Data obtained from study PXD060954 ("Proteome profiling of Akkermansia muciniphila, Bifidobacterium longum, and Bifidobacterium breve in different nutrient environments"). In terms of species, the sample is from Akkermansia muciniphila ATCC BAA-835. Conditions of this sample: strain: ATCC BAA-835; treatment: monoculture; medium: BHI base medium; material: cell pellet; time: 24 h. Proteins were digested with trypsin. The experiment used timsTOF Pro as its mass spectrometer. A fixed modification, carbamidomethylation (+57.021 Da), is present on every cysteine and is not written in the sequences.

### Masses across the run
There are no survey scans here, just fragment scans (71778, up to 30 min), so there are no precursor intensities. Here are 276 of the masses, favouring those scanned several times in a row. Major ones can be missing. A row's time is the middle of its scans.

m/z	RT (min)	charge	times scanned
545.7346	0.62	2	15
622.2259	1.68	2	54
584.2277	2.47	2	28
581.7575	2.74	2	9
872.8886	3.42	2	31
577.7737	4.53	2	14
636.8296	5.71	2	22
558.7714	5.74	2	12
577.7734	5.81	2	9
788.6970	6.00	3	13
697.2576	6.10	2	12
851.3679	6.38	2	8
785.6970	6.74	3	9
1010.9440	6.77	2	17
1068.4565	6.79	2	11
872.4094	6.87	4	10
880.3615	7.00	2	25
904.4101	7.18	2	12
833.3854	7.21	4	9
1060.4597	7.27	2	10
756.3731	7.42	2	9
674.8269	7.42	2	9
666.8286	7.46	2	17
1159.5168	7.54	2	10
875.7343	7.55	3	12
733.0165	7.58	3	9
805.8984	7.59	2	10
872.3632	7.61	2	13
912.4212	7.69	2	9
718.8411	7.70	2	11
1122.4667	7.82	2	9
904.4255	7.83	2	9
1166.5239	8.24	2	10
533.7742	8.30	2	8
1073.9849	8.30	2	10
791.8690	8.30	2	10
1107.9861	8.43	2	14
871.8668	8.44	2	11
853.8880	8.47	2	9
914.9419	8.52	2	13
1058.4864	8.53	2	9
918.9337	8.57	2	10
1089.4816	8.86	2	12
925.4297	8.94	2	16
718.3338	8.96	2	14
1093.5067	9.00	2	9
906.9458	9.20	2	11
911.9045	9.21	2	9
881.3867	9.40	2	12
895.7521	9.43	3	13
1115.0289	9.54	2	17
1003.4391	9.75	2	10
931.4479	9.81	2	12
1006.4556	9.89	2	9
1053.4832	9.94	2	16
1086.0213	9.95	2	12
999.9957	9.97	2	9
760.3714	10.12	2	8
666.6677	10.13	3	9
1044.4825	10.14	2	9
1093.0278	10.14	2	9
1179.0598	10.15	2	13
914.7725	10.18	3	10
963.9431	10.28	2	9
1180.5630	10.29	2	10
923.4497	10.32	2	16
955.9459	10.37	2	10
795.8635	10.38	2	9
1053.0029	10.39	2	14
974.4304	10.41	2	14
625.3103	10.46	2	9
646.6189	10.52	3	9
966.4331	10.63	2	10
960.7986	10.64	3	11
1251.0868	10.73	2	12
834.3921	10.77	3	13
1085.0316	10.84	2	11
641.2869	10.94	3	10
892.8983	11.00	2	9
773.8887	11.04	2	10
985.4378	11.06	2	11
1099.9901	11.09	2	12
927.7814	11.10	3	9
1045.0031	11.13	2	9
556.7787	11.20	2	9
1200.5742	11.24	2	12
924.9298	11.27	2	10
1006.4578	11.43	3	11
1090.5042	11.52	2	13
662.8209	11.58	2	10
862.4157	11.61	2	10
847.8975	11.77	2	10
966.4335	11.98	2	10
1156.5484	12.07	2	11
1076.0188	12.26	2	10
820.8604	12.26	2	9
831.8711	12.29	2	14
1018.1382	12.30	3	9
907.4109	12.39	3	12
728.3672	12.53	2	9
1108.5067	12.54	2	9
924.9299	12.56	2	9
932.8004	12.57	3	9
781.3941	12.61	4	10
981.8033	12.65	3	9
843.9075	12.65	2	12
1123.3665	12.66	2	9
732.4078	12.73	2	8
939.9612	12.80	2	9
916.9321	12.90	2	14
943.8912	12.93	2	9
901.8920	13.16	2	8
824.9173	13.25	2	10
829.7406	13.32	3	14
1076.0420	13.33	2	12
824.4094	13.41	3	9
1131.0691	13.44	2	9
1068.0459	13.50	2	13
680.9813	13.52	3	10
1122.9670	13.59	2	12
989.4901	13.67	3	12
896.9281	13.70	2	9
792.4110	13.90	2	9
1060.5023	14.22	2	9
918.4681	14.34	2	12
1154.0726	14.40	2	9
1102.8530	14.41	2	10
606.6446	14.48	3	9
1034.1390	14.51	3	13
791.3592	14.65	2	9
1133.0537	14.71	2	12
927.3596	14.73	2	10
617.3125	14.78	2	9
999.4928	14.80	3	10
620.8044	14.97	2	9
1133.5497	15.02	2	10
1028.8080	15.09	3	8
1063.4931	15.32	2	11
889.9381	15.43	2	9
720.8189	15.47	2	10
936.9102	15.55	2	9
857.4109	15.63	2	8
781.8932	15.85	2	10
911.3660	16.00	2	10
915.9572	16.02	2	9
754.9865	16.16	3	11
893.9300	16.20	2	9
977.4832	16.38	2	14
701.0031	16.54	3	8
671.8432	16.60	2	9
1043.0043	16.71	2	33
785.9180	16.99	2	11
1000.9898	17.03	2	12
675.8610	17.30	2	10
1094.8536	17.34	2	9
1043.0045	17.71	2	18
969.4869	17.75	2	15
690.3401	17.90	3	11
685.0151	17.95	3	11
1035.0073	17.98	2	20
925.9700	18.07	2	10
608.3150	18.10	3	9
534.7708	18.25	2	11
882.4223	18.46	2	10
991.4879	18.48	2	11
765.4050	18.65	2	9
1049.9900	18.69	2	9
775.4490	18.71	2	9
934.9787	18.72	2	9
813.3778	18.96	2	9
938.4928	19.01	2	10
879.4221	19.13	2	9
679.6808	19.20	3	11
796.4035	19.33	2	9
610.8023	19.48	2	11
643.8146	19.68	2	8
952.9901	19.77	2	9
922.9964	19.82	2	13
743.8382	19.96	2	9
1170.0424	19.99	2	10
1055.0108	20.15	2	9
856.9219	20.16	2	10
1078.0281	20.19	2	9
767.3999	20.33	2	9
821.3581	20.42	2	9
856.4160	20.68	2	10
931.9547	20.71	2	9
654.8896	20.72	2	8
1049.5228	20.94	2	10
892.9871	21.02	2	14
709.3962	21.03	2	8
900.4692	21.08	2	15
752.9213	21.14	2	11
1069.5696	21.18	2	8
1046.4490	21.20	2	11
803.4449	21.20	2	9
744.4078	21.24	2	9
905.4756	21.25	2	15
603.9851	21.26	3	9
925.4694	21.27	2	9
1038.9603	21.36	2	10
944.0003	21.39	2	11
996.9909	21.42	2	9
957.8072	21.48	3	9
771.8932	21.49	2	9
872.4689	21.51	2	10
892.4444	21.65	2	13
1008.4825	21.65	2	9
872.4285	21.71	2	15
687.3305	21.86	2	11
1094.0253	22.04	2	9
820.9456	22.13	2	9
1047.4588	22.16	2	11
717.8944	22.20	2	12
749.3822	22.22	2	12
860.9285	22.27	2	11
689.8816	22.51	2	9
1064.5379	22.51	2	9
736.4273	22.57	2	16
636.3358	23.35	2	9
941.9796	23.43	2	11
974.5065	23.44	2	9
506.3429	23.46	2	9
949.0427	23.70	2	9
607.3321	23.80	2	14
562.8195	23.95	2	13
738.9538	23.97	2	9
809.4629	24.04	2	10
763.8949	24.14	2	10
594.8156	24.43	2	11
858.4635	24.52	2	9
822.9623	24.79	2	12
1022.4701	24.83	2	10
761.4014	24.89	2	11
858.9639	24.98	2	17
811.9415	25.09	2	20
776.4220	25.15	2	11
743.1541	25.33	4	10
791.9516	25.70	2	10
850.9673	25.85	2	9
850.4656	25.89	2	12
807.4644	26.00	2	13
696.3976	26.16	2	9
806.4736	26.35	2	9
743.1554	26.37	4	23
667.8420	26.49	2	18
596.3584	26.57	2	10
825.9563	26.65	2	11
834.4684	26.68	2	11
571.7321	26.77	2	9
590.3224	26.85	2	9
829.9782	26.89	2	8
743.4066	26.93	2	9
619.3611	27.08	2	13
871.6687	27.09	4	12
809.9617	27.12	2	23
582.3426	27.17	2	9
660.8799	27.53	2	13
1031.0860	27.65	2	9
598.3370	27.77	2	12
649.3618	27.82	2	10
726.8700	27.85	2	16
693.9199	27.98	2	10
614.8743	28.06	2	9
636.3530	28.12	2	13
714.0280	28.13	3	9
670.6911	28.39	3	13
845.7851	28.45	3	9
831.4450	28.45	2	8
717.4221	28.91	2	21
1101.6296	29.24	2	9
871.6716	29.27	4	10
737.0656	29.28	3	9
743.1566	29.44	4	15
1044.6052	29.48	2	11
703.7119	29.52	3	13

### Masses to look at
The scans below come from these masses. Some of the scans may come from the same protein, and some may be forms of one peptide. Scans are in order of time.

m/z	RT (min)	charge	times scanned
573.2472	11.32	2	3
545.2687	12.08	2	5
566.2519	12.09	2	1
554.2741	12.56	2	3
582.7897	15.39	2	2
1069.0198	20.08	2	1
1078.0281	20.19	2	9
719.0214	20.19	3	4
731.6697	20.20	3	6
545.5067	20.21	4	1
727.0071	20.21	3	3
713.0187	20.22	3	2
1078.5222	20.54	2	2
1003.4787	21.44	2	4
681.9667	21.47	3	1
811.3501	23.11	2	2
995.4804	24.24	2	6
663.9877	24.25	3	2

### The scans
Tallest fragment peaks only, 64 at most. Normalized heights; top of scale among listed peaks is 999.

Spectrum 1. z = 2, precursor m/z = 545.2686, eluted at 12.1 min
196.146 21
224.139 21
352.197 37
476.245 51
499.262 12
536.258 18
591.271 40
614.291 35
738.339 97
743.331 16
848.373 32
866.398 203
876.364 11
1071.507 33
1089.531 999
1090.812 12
What it could be: no peptide assigned

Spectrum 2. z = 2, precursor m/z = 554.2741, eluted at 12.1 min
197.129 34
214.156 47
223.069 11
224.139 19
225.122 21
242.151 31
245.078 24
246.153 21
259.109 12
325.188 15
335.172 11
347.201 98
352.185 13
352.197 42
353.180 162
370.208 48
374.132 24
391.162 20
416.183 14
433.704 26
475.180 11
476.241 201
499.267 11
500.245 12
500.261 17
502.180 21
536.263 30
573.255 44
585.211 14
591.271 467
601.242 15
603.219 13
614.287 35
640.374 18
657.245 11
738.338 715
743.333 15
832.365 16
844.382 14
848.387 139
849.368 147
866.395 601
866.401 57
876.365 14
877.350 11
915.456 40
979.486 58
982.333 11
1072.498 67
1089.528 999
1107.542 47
What it could be:
- QIQFDETAR (secure)
Ions assigned: [(738.338, "y6"), (591.271, "y5"), (476.241, "y4"), (353.180, "b3-NH3"), (849.368, "y7-NH3"), (848.387, "y7-H2O"), (347.201, "y3"), (979.486, "y8"), (866.401, "y7"), (370.208, "b3"), (214.156, "a2"), (1107.542, "precursor"), (573.255, "y5-H2O"), (352.197, "b3-H2O"), (614.287, "b5-H2O"), (242.151, "b2"), (433.704, "y7(2+)"), (245.078, "int(DE)"), (225.122, "b2-NH3"), (246.153, "y2"), (391.162, "int(QFD)"), (224.139, "b2-H2O"), (743.333, "b6-H2O"), (844.382, "b7-H2O"), (500.245, "b4-NH3"), (499.267, "b4-H2O")]

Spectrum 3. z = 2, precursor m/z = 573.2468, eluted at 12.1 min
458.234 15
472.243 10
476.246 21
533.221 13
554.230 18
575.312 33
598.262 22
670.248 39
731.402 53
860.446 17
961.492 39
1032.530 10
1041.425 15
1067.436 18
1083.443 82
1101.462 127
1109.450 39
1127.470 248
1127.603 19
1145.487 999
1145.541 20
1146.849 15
What it could be:
- QIQFDETAR with a calcium ion in place of two protons (+37.947 Da) (unlocalised) (outside chance)
Ions assigned: [(1145.487, "precursor"), (670.248, "b5"), (476.246, "y4"), (458.234, "y4-H2O")]

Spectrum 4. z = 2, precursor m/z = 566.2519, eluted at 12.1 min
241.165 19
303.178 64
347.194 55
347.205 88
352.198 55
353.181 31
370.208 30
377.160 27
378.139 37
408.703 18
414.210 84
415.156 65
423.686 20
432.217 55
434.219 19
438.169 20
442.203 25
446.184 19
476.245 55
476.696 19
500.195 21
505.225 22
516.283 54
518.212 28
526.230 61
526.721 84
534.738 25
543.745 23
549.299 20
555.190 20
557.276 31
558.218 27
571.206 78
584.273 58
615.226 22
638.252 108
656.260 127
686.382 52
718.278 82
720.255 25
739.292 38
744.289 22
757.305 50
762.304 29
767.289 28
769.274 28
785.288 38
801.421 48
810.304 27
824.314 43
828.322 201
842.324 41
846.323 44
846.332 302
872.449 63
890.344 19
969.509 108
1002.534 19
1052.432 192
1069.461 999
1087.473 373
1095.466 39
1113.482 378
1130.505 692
What it could be:
- QIQFDETAR with an aluminium ion in place of three protons (+23.958 Da) (unlocalised) (uncertain)
Ions assigned: [(656.260, "b5"), (638.252, "b5-H2O"), (347.205, "y3"), (352.198, "b3-H2O"), (476.245, "y4"), (353.181, "b3-NH3"), (370.208, "b3"), (762.304, "y6"), (767.289, "b6-H2O"), (744.289, "y6-H2O"), (615.226, "y5"), (890.344, "y7")]

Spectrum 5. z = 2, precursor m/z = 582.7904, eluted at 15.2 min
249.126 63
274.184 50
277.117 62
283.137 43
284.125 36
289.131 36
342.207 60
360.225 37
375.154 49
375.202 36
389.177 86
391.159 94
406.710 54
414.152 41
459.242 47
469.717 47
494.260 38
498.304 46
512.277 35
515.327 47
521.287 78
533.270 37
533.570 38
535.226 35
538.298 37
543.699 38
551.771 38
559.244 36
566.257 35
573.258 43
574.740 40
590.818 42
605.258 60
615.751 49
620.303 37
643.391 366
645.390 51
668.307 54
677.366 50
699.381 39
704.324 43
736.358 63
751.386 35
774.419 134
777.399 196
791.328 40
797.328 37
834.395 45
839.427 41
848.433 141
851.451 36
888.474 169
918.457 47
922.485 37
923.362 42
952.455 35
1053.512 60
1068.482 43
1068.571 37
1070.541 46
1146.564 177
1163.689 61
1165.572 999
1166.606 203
What it could be:
- FENMGAQLVR (secure)
Ions assigned: [(643.391, "y6"), (888.474, "y8"), (774.419, "y7"), (391.159, "b3"), (249.126, "a2"), (277.117, "b2"), (274.184, "y2"), (515.327, "y4"), (498.304, "y4-NH3")]

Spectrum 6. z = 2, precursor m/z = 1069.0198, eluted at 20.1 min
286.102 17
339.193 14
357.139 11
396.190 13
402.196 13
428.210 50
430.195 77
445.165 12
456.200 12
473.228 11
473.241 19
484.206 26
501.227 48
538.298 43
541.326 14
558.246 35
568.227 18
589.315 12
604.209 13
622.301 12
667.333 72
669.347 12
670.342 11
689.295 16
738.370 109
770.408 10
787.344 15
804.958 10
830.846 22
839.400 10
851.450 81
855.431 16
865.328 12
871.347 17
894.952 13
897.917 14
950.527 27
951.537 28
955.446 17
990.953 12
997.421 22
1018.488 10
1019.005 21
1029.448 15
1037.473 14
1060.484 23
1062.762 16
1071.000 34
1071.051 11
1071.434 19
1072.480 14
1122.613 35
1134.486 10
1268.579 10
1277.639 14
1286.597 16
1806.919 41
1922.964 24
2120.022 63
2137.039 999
What it could be:
- TNDVAGDGTT[-18.0106]TATVLAESIYR (outside chance)
- TNDVAGDGT[-18.0106]TTATVLAESIYR (outside chance)
- TNDVAGDGTTT[-18.0106]ATVLAESIYR (outside chance)
- TNDVAGD[-18.0106]GTTTATVLAESIYR (outside chance)
Ions assigned for the leading candidate: [(2137.039, "precursor"), (738.370, "y6"), (851.450, "y7"), (430.195, "b4"), (667.333, "y5"), (501.227, "b5"), (538.298, "y4"), (1806.919, "y18"), (558.246, "b6"), (1122.613, "y10"), (951.537, "y8 M+1"), (950.527, "y8"), (484.206, "b5-NH3"), (997.421, "b11-H2O"), (1286.597, "b14"), (402.196, "a4"), (894.952, "y18-H2O(2+)"), (357.139, "int(DGTT[-18.0106])"), (1268.579, "b14-H2O"), (1018.488, "y20(2+)")]

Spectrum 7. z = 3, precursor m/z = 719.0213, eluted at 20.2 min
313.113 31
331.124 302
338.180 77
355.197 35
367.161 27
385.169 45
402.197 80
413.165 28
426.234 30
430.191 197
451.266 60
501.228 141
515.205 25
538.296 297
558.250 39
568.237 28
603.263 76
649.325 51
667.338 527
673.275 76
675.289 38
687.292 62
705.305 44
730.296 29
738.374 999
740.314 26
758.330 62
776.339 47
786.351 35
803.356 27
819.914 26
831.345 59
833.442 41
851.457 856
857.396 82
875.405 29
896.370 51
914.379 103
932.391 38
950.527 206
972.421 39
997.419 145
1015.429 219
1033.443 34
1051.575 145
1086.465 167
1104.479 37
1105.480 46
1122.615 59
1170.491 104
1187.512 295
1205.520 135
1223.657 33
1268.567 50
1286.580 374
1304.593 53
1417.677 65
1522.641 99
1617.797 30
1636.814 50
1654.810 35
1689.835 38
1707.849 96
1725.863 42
What it could be:
- TNDVAGDGTTTATVLAESIYR (secure)
Ions assigned: [(738.374, "y6"), (851.457, "y7"), (667.338, "y5"), (1286.580, "b14-H2O"), (331.124, "b3"), (538.296, "y4"), (1187.512, "b13-H2O"), (1015.429, "b11-H2O"), (950.527, "y8"), (430.191, "b4"), (1086.465, "b12-H2O"), (1051.575, "y9"), (501.228, "b5"), (1205.520, "b13"), (914.379, "b10-H2O"), (1707.849, "y17-H2O"), (402.197, "a4"), (338.180, "y2"), (673.275, "b7"), (1417.677, "b15"), (451.266, "y3"), (1122.615, "y10"), (831.345, "b9"), (1304.593, "b14"), (649.325, "y5-H2O"), (1636.814, "y16-H2O"), (1105.480, "b12 M+1"), (1725.863, "y17"), (833.442, "y7-H2O"), (558.250, "b6"), (932.391, "b10"), (1104.479, "b12"), (1654.810, "y16"), (1033.443, "b11"), (1223.657, "y11"), (313.113, "b3-H2O"), (426.234, "y7(2+)"), (730.296, "b8"), (413.165, "b4-NH3")]

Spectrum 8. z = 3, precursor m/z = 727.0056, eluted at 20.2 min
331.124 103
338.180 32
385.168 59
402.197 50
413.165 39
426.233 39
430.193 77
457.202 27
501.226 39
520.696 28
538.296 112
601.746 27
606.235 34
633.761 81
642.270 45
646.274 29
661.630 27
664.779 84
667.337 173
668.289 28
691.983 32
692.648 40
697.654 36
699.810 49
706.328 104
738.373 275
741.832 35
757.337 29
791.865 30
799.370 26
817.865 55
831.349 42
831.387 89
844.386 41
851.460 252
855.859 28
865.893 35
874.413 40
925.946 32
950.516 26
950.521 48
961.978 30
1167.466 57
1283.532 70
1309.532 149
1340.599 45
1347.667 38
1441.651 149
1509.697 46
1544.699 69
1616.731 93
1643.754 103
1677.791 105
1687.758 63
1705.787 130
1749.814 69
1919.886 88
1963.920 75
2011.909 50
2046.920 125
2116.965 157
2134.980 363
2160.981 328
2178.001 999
Compared with scan 7, this peptide measures about 23.95 Da heavier. The peaks in common include that scan's b5, y2, y4, y5, y6, y7, y7(2+) and y8. Moved by the same mass: that scan's b15 to 1441.651, y17 to 1749.814.
What it could be:
- TNDVAGDGTTTATVLAESIYR plus an aluminium ion in place of three protons (+23.958 Da), site not determined (probable)
Ions assigned: [(738.373, "y6"), (851.460, "y7"), (667.337, "y5"), (1441.651, "b15"), (538.296, "y4"), (331.124, "b3"), (831.387, "y16-NH3(2+)"), (430.193, "b4"), (1963.920, "y19"), (1749.814, "y17"), (402.197, "a4"), (950.521, "y8"), (501.226, "b5"), (413.165, "b4-NH3"), (426.233, "y7(2+)"), (338.180, "y2")]

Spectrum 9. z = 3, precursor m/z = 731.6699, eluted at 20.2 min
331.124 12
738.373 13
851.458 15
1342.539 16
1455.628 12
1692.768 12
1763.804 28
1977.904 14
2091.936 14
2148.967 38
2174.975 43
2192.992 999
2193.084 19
What it could be:
- TNDVAGDGTTTATVLAESIYR plus a calcium ion in place of two protons (+37.947 Da), site not determined (uncertain)
Ions assigned: [(2192.992, "precursor"), (1763.804, "y17"), (1342.539, "b14"), (851.458, "y7"), (2091.936, "y20"), (1977.904, "y19"), (738.373, "y6"), (331.124, "b3"), (1692.768, "y16"), (1455.628, "b15")]

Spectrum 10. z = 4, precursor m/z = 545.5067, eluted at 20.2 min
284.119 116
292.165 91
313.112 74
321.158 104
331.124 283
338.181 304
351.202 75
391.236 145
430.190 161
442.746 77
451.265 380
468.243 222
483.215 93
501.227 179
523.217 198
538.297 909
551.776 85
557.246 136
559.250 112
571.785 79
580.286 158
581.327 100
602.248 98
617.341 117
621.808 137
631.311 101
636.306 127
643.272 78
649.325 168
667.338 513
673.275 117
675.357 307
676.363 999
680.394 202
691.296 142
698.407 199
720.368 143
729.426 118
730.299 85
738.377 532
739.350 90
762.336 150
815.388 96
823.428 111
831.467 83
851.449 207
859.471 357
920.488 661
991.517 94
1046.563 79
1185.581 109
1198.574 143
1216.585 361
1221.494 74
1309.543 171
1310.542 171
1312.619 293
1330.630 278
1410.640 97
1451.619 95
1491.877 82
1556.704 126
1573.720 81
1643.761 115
The same neutral mass as scan 8, at another charge and at about the same time. A modification may sit on another residue here, which would move the fragments between the two sites. Recurring here: that scan's b3, b4, b5, y2 and y4.
What it could be:
- TNDVAGDGTTTATVLAESIYR with an aluminium ion in place of three protons (+23.958 Da) (unlocalised) (probable)
Ions assigned: [(538.297, "y4"), (451.265, "y3"), (338.181, "y2"), (331.124, "b3"), (501.227, "b5"), (430.190, "b4"), (762.336, "y6"), (691.296, "y5"), (673.275, "b7"), (321.158, "y2-NH3"), (483.215, "b5-H2O"), (730.299, "b8"), (313.112, "b3-H2O")]

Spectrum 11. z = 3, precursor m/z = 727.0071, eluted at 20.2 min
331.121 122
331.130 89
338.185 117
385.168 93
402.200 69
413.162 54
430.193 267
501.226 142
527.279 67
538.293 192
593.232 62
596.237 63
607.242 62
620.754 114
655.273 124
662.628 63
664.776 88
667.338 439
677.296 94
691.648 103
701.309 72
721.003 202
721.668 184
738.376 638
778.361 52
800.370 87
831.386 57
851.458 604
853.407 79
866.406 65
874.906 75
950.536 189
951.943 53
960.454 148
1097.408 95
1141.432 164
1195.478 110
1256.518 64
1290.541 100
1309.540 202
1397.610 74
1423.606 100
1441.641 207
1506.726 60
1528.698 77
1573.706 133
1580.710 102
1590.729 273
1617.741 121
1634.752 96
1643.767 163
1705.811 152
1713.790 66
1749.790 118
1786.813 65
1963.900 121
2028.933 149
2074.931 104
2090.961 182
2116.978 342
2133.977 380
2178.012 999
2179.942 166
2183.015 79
Same neutral mass as scan 10, in a different charge state and at about the same time. A modification may sit on another residue here, which would move the fragments between the two sites. Recurring here: that scan's b3, b4, b5, y2 and y4.
What it could be:
- TNDVAGDGTTTATVLAESIYR + an aluminium ion in place of three protons (+23.958 Da) (site open) (probable)
Ions assigned: [(738.376, "y6"), (851.458, "y7"), (667.338, "y5"), (430.193, "b4"), (1441.641, "b15"), (721.003, "precursor-H2O(3+)"), (538.293, "y4"), (950.536, "y8"), (501.226, "b5"), (331.121, "b3"), (1963.900, "y19"), (1749.790, "y17"), (338.185, "y2"), (1423.606, "b15-H2O"), (866.406, "y17-H2O(2+)"), (831.386, "y16-NH3(2+)"), (413.162, "b4-NH3")]

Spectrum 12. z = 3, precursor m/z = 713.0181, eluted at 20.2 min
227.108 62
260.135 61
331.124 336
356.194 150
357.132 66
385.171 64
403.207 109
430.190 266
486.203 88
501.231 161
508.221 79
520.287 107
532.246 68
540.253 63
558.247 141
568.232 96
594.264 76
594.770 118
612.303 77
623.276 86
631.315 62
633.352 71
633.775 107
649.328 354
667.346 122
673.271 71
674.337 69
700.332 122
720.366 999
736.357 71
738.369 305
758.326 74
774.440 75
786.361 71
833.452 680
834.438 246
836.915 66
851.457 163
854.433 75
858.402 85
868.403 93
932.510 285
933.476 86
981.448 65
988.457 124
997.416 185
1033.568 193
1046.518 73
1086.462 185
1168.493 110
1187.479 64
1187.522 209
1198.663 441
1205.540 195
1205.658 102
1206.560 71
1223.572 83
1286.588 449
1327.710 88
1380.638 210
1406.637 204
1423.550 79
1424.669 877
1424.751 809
Against scan 7, this peptide measures about 18.01 Da lighter. Shared peaks include scan 7's b3, b4, b5, b6, b7 and b13. Shifted by that mass: that scan's y4 to 520.287, y5 to 649.328, y6 to 720.366, y7 to 833.452, y8 to 932.510.
What it could be:
- TNDVAGDGTTTATVLAES[-18.0106]IYR (favoured)
Ions assigned: [(720.366, "y6"), (833.452, "y7"), (1286.588, "b14-H2O"), (649.328, "y5"), (331.124, "b3"), (932.510, "y8"), (430.190, "b4"), (1187.522, "b13-H2O"), (1205.540, "b13"), (1033.568, "y9"), (1086.462, "b12-H2O"), (501.231, "b5"), (558.247, "b6"), (520.287, "y4"), (1205.658, "y11"), (854.433, "y17(2+)"), (673.271, "b7"), (631.315, "y5-H2O")]

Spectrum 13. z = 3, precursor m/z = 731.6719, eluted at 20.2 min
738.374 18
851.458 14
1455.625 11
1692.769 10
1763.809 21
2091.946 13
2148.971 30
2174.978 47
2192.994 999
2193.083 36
What it could be:
- TNDVAGDGTTTATVLAESIYR plus a potassium ion in place of a proton (+37.956 Da), site not determined (uncertain)
Ions assigned: [(2192.994, "precursor"), (1763.809, "y17"), (738.374, "y6"), (851.458, "y7"), (2091.946, "y20"), (1455.625, "b15"), (1692.769, "y16")]

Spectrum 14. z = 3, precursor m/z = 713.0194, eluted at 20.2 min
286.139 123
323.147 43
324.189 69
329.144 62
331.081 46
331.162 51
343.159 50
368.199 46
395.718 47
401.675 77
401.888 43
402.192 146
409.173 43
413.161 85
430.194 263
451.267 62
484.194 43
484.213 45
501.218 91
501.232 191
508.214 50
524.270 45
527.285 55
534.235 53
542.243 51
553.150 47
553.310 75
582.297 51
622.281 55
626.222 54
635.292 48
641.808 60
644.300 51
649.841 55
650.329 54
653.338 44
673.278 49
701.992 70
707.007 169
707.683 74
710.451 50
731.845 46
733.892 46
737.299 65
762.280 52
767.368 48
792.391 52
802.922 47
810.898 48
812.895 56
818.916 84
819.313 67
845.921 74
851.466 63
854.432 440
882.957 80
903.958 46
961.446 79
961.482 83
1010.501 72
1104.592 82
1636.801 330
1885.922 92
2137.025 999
What it could be:
- TNDVAGDGTTTAT[-18.0106]VLAESIYR (outside chance)
- TNDVAGDGT[-18.0106]TTATVLAESIYR (outside chance)
- TNDVAGDGTT[-18.0106]TATVLAESIYR (outside chance)
- TNDVAGDGTTT[-18.0106]ATVLAESIYR (outside chance)
Ions assigned for the leading candidate: [(854.432, "y17(2+)"), (1636.801, "y16"), (430.194, "b4"), (501.232, "b5"), (707.007, "precursor-H2O(3+)"), (286.139, "int(DVA)"), (413.161, "b4-NH3"), (818.916, "y16(2+)"), (961.482, "y19(2+)"), (1104.592, "y10"), (845.921, "y17-NH3(2+)"), (851.466, "y7"), (329.144, "int(NDV)"), (451.267, "y3"), (343.159, "int(DVAG)"), (673.278, "b7"), (903.958, "y18(2+)"), (484.213, "b5-NH3")]

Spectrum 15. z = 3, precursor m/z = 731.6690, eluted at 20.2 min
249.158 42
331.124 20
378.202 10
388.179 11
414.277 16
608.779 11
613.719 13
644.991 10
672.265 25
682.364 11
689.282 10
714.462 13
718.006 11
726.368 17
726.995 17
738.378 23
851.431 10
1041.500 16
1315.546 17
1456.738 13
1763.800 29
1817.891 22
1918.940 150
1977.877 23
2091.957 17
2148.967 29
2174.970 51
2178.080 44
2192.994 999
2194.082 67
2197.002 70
What it could be:
- TNDVAGDGTTTATVLAESIYR with a calcium ion in place of two protons (+37.947 Da) (unlocalised) (uncertain)
Ions assigned: [(2192.994, "precursor"), (1763.800, "y17"), (738.378, "y6"), (1977.877, "y19"), (331.124, "b3"), (2091.957, "y20")]

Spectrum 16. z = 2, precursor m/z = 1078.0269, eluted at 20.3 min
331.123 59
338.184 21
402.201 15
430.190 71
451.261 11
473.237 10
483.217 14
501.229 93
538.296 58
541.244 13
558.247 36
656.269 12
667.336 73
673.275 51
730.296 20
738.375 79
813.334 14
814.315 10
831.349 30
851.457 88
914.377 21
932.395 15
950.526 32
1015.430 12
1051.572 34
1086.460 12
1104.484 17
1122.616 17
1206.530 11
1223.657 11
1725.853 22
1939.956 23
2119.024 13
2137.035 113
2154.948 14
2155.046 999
Same neutral mass as scan 7, in a different charge state and at about the same time. The peaks in common include scan 7's y5, y6, y7, y8, y9, y10, y11 and y17.
What it could be:
- TNDVAGDGTTTATVLAESIYR (secure)
Ions assigned: [(2155.046, "precursor"), (501.229, "b5"), (851.457, "y7"), (738.375, "y6"), (667.336, "y5"), (430.190, "b4"), (331.123, "b3"), (538.296, "y4"), (673.275, "b7"), (558.247, "b6"), (1051.572, "y9"), (950.526, "y8"), (831.349, "b9"), (1939.956, "y19"), (1725.853, "y17"), (914.377, "b10-H2O"), (338.184, "y2"), (730.296, "b8"), (1122.616, "y10"), (1104.484, "b12"), (932.395, "b10"), (483.217, "b5-H2O"), (813.334, "b9-H2O"), (1086.460, "b12-H2O"), (1015.430, "b11-H2O"), (451.261, "y3"), (1223.657, "y11"), (814.315, "b9-NH3")]

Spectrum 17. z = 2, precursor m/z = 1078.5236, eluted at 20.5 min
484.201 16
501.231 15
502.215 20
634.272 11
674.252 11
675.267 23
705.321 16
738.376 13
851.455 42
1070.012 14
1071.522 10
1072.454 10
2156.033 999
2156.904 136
What it could be:
- TN[+0.9840]DVAGDGTTTATVLAESIYR (uncertain)
- TNDVAGDGTTTATVLAESIYR picked at isotope +1 (outside chance)
Ions assigned for the leading candidate: [(2156.033, "precursor"), (851.455, "y7"), (502.215, "b5"), (484.201, "b5-H2O"), (1070.012, "precursor-NH3(2+)"), (738.376, "y6"), (674.252, "b7")]

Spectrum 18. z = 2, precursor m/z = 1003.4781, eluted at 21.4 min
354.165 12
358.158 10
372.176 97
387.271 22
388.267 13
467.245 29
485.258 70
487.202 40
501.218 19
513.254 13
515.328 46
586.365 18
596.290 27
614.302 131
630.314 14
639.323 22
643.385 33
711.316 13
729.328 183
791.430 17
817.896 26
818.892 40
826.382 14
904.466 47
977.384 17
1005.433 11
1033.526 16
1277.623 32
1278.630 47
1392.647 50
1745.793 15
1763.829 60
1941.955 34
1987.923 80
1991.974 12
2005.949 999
What it could be:
- EIELEDPFENM[+15.9949]GAQLVR (secure)
Ions assigned: [(2005.949, "precursor"), (729.328, "b6"), (614.302, "b5"), (372.176, "b3"), (485.258, "b4"), (1763.829, "y15"), (1392.647, "y12"), (904.466, "y8"), (1278.630, "y11 M+1"), (515.328, "y4"), (487.202, "int(ELED)"), (643.385, "y6"), (1277.623, "y11"), (467.245, "b4-H2O"), (596.290, "b5-H2O"), (817.896, "y14(2+)"), (639.323, "y11(2+)"), (387.271, "y3"), (586.365, "y5"), (1745.793, "y15-H2O"), (630.314, "y11-H2O(2+)"), (826.382, "b7"), (711.316, "b6-H2O"), (354.165, "b3-H2O"), (358.158, "int(LED)")]

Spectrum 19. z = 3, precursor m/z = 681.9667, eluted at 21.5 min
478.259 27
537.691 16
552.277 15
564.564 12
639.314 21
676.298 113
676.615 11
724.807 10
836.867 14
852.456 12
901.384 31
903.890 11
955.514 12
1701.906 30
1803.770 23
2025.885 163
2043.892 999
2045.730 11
What it could be:
- EIELEDPFENM[+15.9949]GAQLVR and a calcium ion in place of two protons (+37.947 Da), position not fixed by the fragments (outside chance)
Ions assigned: [(2043.892, "precursor"), (676.298, "precursor-NH3(3+)"), (901.384, "y15(2+)"), (639.314, "y11(2+)"), (836.867, "y14(2+)")]

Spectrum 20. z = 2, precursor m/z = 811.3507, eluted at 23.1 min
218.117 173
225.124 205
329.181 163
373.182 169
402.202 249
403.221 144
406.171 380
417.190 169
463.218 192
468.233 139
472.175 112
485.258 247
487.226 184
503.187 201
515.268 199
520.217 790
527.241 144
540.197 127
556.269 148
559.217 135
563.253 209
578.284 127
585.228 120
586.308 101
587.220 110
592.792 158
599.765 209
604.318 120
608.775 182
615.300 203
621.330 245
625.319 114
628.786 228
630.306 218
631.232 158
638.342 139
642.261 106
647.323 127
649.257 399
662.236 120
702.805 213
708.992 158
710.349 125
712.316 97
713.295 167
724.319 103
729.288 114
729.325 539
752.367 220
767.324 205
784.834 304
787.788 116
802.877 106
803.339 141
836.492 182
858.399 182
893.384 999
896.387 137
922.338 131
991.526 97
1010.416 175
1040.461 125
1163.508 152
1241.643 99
Relative to scan 18, the neutral mass is about 384.25 Da lighter. The peaks in common include that scan's b4 and b6. Shifted by that mass: that scan's y8 to 520.217 (y5 here), y11 to 893.384 (y8 here).
What it could be:
- EIELEDPFENMGAQ (favoured)
Ions assigned: [(893.384, "y8"), (520.217, "y5"), (729.325, "b6"), (649.257, "y6"), (406.171, "y4"), (485.258, "b4"), (225.124, "b2-H2O"), (503.187, "y5-NH3"), (218.117, "y2")]

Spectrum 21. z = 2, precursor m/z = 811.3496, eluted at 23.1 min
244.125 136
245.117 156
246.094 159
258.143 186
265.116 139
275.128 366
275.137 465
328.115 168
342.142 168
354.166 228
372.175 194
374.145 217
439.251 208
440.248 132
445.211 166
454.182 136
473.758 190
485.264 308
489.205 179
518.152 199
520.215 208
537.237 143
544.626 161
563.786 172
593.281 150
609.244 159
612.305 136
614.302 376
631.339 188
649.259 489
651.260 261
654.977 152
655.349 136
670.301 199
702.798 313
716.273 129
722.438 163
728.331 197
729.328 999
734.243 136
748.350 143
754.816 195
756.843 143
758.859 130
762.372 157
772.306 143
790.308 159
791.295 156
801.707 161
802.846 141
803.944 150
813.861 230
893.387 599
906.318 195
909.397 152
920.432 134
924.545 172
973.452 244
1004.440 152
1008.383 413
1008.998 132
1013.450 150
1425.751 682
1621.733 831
Compared with scan 18, this peptide measures about 384.26 Da lighter. Shared peaks include that scan's b3, b4, b5 and b6. Moved by the same mass: that scan's y8 to 520.215 (y5 here), y11 to 893.387 (y8 here).
What it could be:
- EIELEDPFENMGAQ (secure)
Ions assigned: [(729.328, "b6"), (893.387, "y8"), (649.259, "y6"), (275.137, "y3"), (614.302, "b5"), (485.264, "b4"), (973.452, "b8"), (354.166, "b3-H2O"), (520.215, "y5"), (372.175, "b3"), (802.846, "precursor-NH3(2+)")]

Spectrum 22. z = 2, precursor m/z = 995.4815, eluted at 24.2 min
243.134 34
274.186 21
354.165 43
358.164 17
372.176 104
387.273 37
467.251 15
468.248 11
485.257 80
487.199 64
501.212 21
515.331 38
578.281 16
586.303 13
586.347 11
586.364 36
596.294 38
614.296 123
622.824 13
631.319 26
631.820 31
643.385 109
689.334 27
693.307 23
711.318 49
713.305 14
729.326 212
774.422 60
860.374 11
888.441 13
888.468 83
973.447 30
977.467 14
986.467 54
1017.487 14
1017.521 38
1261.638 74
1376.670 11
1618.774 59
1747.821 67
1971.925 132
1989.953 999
Compared with scan 18, the neutral mass is about 15.99 Da lighter. Shared peaks include that scan's b3, b4, b5, b6, y3, y4, y5 and y6. Moved by the same mass, divided by the ion's charge: scan 18's y8 to 888.468, y11 to 1261.638, y11(2+) to 631.319, y12 to 1376.670, y15 to 1747.821.
What it could be:
- EIELEDPFENMGAQLVR (secure)
Ions assigned: [(1989.953, "precursor"), (729.326, "b6"), (614.296, "b5"), (643.385, "y6"), (372.176, "b3"), (888.468, "y8"), (485.257, "b4"), (1261.638, "y11"), (1747.821, "y15"), (487.199, "int(ELED)"), (774.422, "y7"), (1618.774, "y14"), (986.467, "precursor-H2O(2+)"), (711.318, "b6-H2O"), (354.165, "b3-H2O"), (596.294, "b5-H2O"), (515.331, "y4"), (1017.521, "y9"), (387.273, "y3"), (586.364, "y5"), (243.134, "b2"), (631.820, "y11(2+) M+1"), (973.447, "b8"), (631.319, "y11(2+)"), (274.186, "y2"), (467.251, "b4-H2O"), (586.303, "a5"), (1376.670, "y12")]

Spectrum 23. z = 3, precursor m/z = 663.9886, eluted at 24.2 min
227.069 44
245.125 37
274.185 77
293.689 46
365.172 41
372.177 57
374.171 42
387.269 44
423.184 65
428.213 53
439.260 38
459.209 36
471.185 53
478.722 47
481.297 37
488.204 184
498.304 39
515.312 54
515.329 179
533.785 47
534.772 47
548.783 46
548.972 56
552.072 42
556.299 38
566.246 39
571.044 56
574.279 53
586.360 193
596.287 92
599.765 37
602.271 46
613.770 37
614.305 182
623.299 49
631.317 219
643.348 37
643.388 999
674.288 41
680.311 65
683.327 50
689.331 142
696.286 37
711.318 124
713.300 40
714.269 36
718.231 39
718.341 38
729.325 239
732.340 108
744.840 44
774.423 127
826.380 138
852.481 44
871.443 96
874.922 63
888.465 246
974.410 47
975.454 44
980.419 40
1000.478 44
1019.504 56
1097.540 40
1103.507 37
The same neutral mass as scan 22, in a different charge state and at about the same time. The peaks in common include scan 22's y2, y3, y4, y5, y6, y7, y8 and y11(2+).
What it could be:
- EIELEDPFENMGAQLVR (secure)
Ions assigned: [(643.388, "y6"), (888.465, "y8"), (729.325, "b6"), (631.317, "y11(2+)"), (586.360, "y5"), (614.305, "b5"), (515.329, "y4"), (826.380, "b7"), (774.423, "y7"), (711.318, "b6-H2O"), (871.443, "y8-NH3"), (596.287, "b5-H2O"), (274.185, "y2"), (680.311, "y12-NH3(2+)"), (372.177, "b3"), (574.279, "y10-NH3(2+)"), (293.689, "y5(2+)"), (744.840, "y13-NH3(2+)"), (387.269, "y3"), (1000.478, "y9-NH3"), (374.171, "int(PFE)"), (498.304, "y4-NH3")]

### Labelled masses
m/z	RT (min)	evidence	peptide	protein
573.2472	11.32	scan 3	QIQFDETAR with a calcium ion in place of two protons (+37.947 Da) (unlocalised) (only a guess)	groEL, if the peptide is right
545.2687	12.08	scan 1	no label	-
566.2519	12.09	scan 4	QIQFDETAR with an aluminium ion in place of three protons (+23.958 Da) (unlocalised) (only a guess)	groEL, if the peptide is right
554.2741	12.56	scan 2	QIQFDETAR	groEL
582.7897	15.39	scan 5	FENMGAQLVR	groEL
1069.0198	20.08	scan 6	TNDVAGDGTT[-18.0106]TATVLAESIYR (site uncertain)	groEL
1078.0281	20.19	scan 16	TNDVAGDGTTTATVLAESIYR	groEL
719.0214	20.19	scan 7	TNDVAGDGTTTATVLAESIYR	groEL
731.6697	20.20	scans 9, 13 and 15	TNDVAGDGTTTATVLAESIYR with a calcium ion in place of two protons (+37.947 Da); the site is not settled (only a guess)	groEL, if the peptide is right
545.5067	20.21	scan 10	TNDVAGDGTTTATVLAESIYR with an aluminium ion in place of three protons (+23.958 Da) (unlocalised)	groEL
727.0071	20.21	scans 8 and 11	TNDVAGDGTTTATVLAESIYR with an aluminium ion in place of three protons (+23.958 Da) (unlocalised)	groEL
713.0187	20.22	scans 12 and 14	TNDVAGDGTTTATVLAES[-18.0106]IYR (uncertain)	groEL, if the peptide is right
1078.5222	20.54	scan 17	TN[+0.9840]DVAGDGTTTATVLAESIYR (only a guess)	groEL, if the peptide is right
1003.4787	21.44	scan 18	EIELEDPFENM[+15.9949]GAQLVR	groEL
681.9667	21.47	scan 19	EIELEDPFENM[+15.9949]GAQLVR with a calcium ion in place of two protons (+37.947 Da) (unlocalised) (only a guess)	groEL, if the peptide is right
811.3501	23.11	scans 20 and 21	EIELEDPFENMGAQ	groEL
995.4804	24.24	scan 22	EIELEDPFENMGAQLVR	groEL
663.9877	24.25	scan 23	EIELEDPFENMGAQLVR	groEL

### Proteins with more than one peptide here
- Scans 2, 5, 6, 7, 8, 10, 11, 16, 18, 21, 22 and 23: 5 peptides of Chaperonin GroEL (groEL, B2UKV8). These scans cover residues 4-12, 58-74 and 80-100 of its 550 residues. Scans 3, 4, 9, 12, 13, 14, 15, 17, 19 and 20 may belong here too.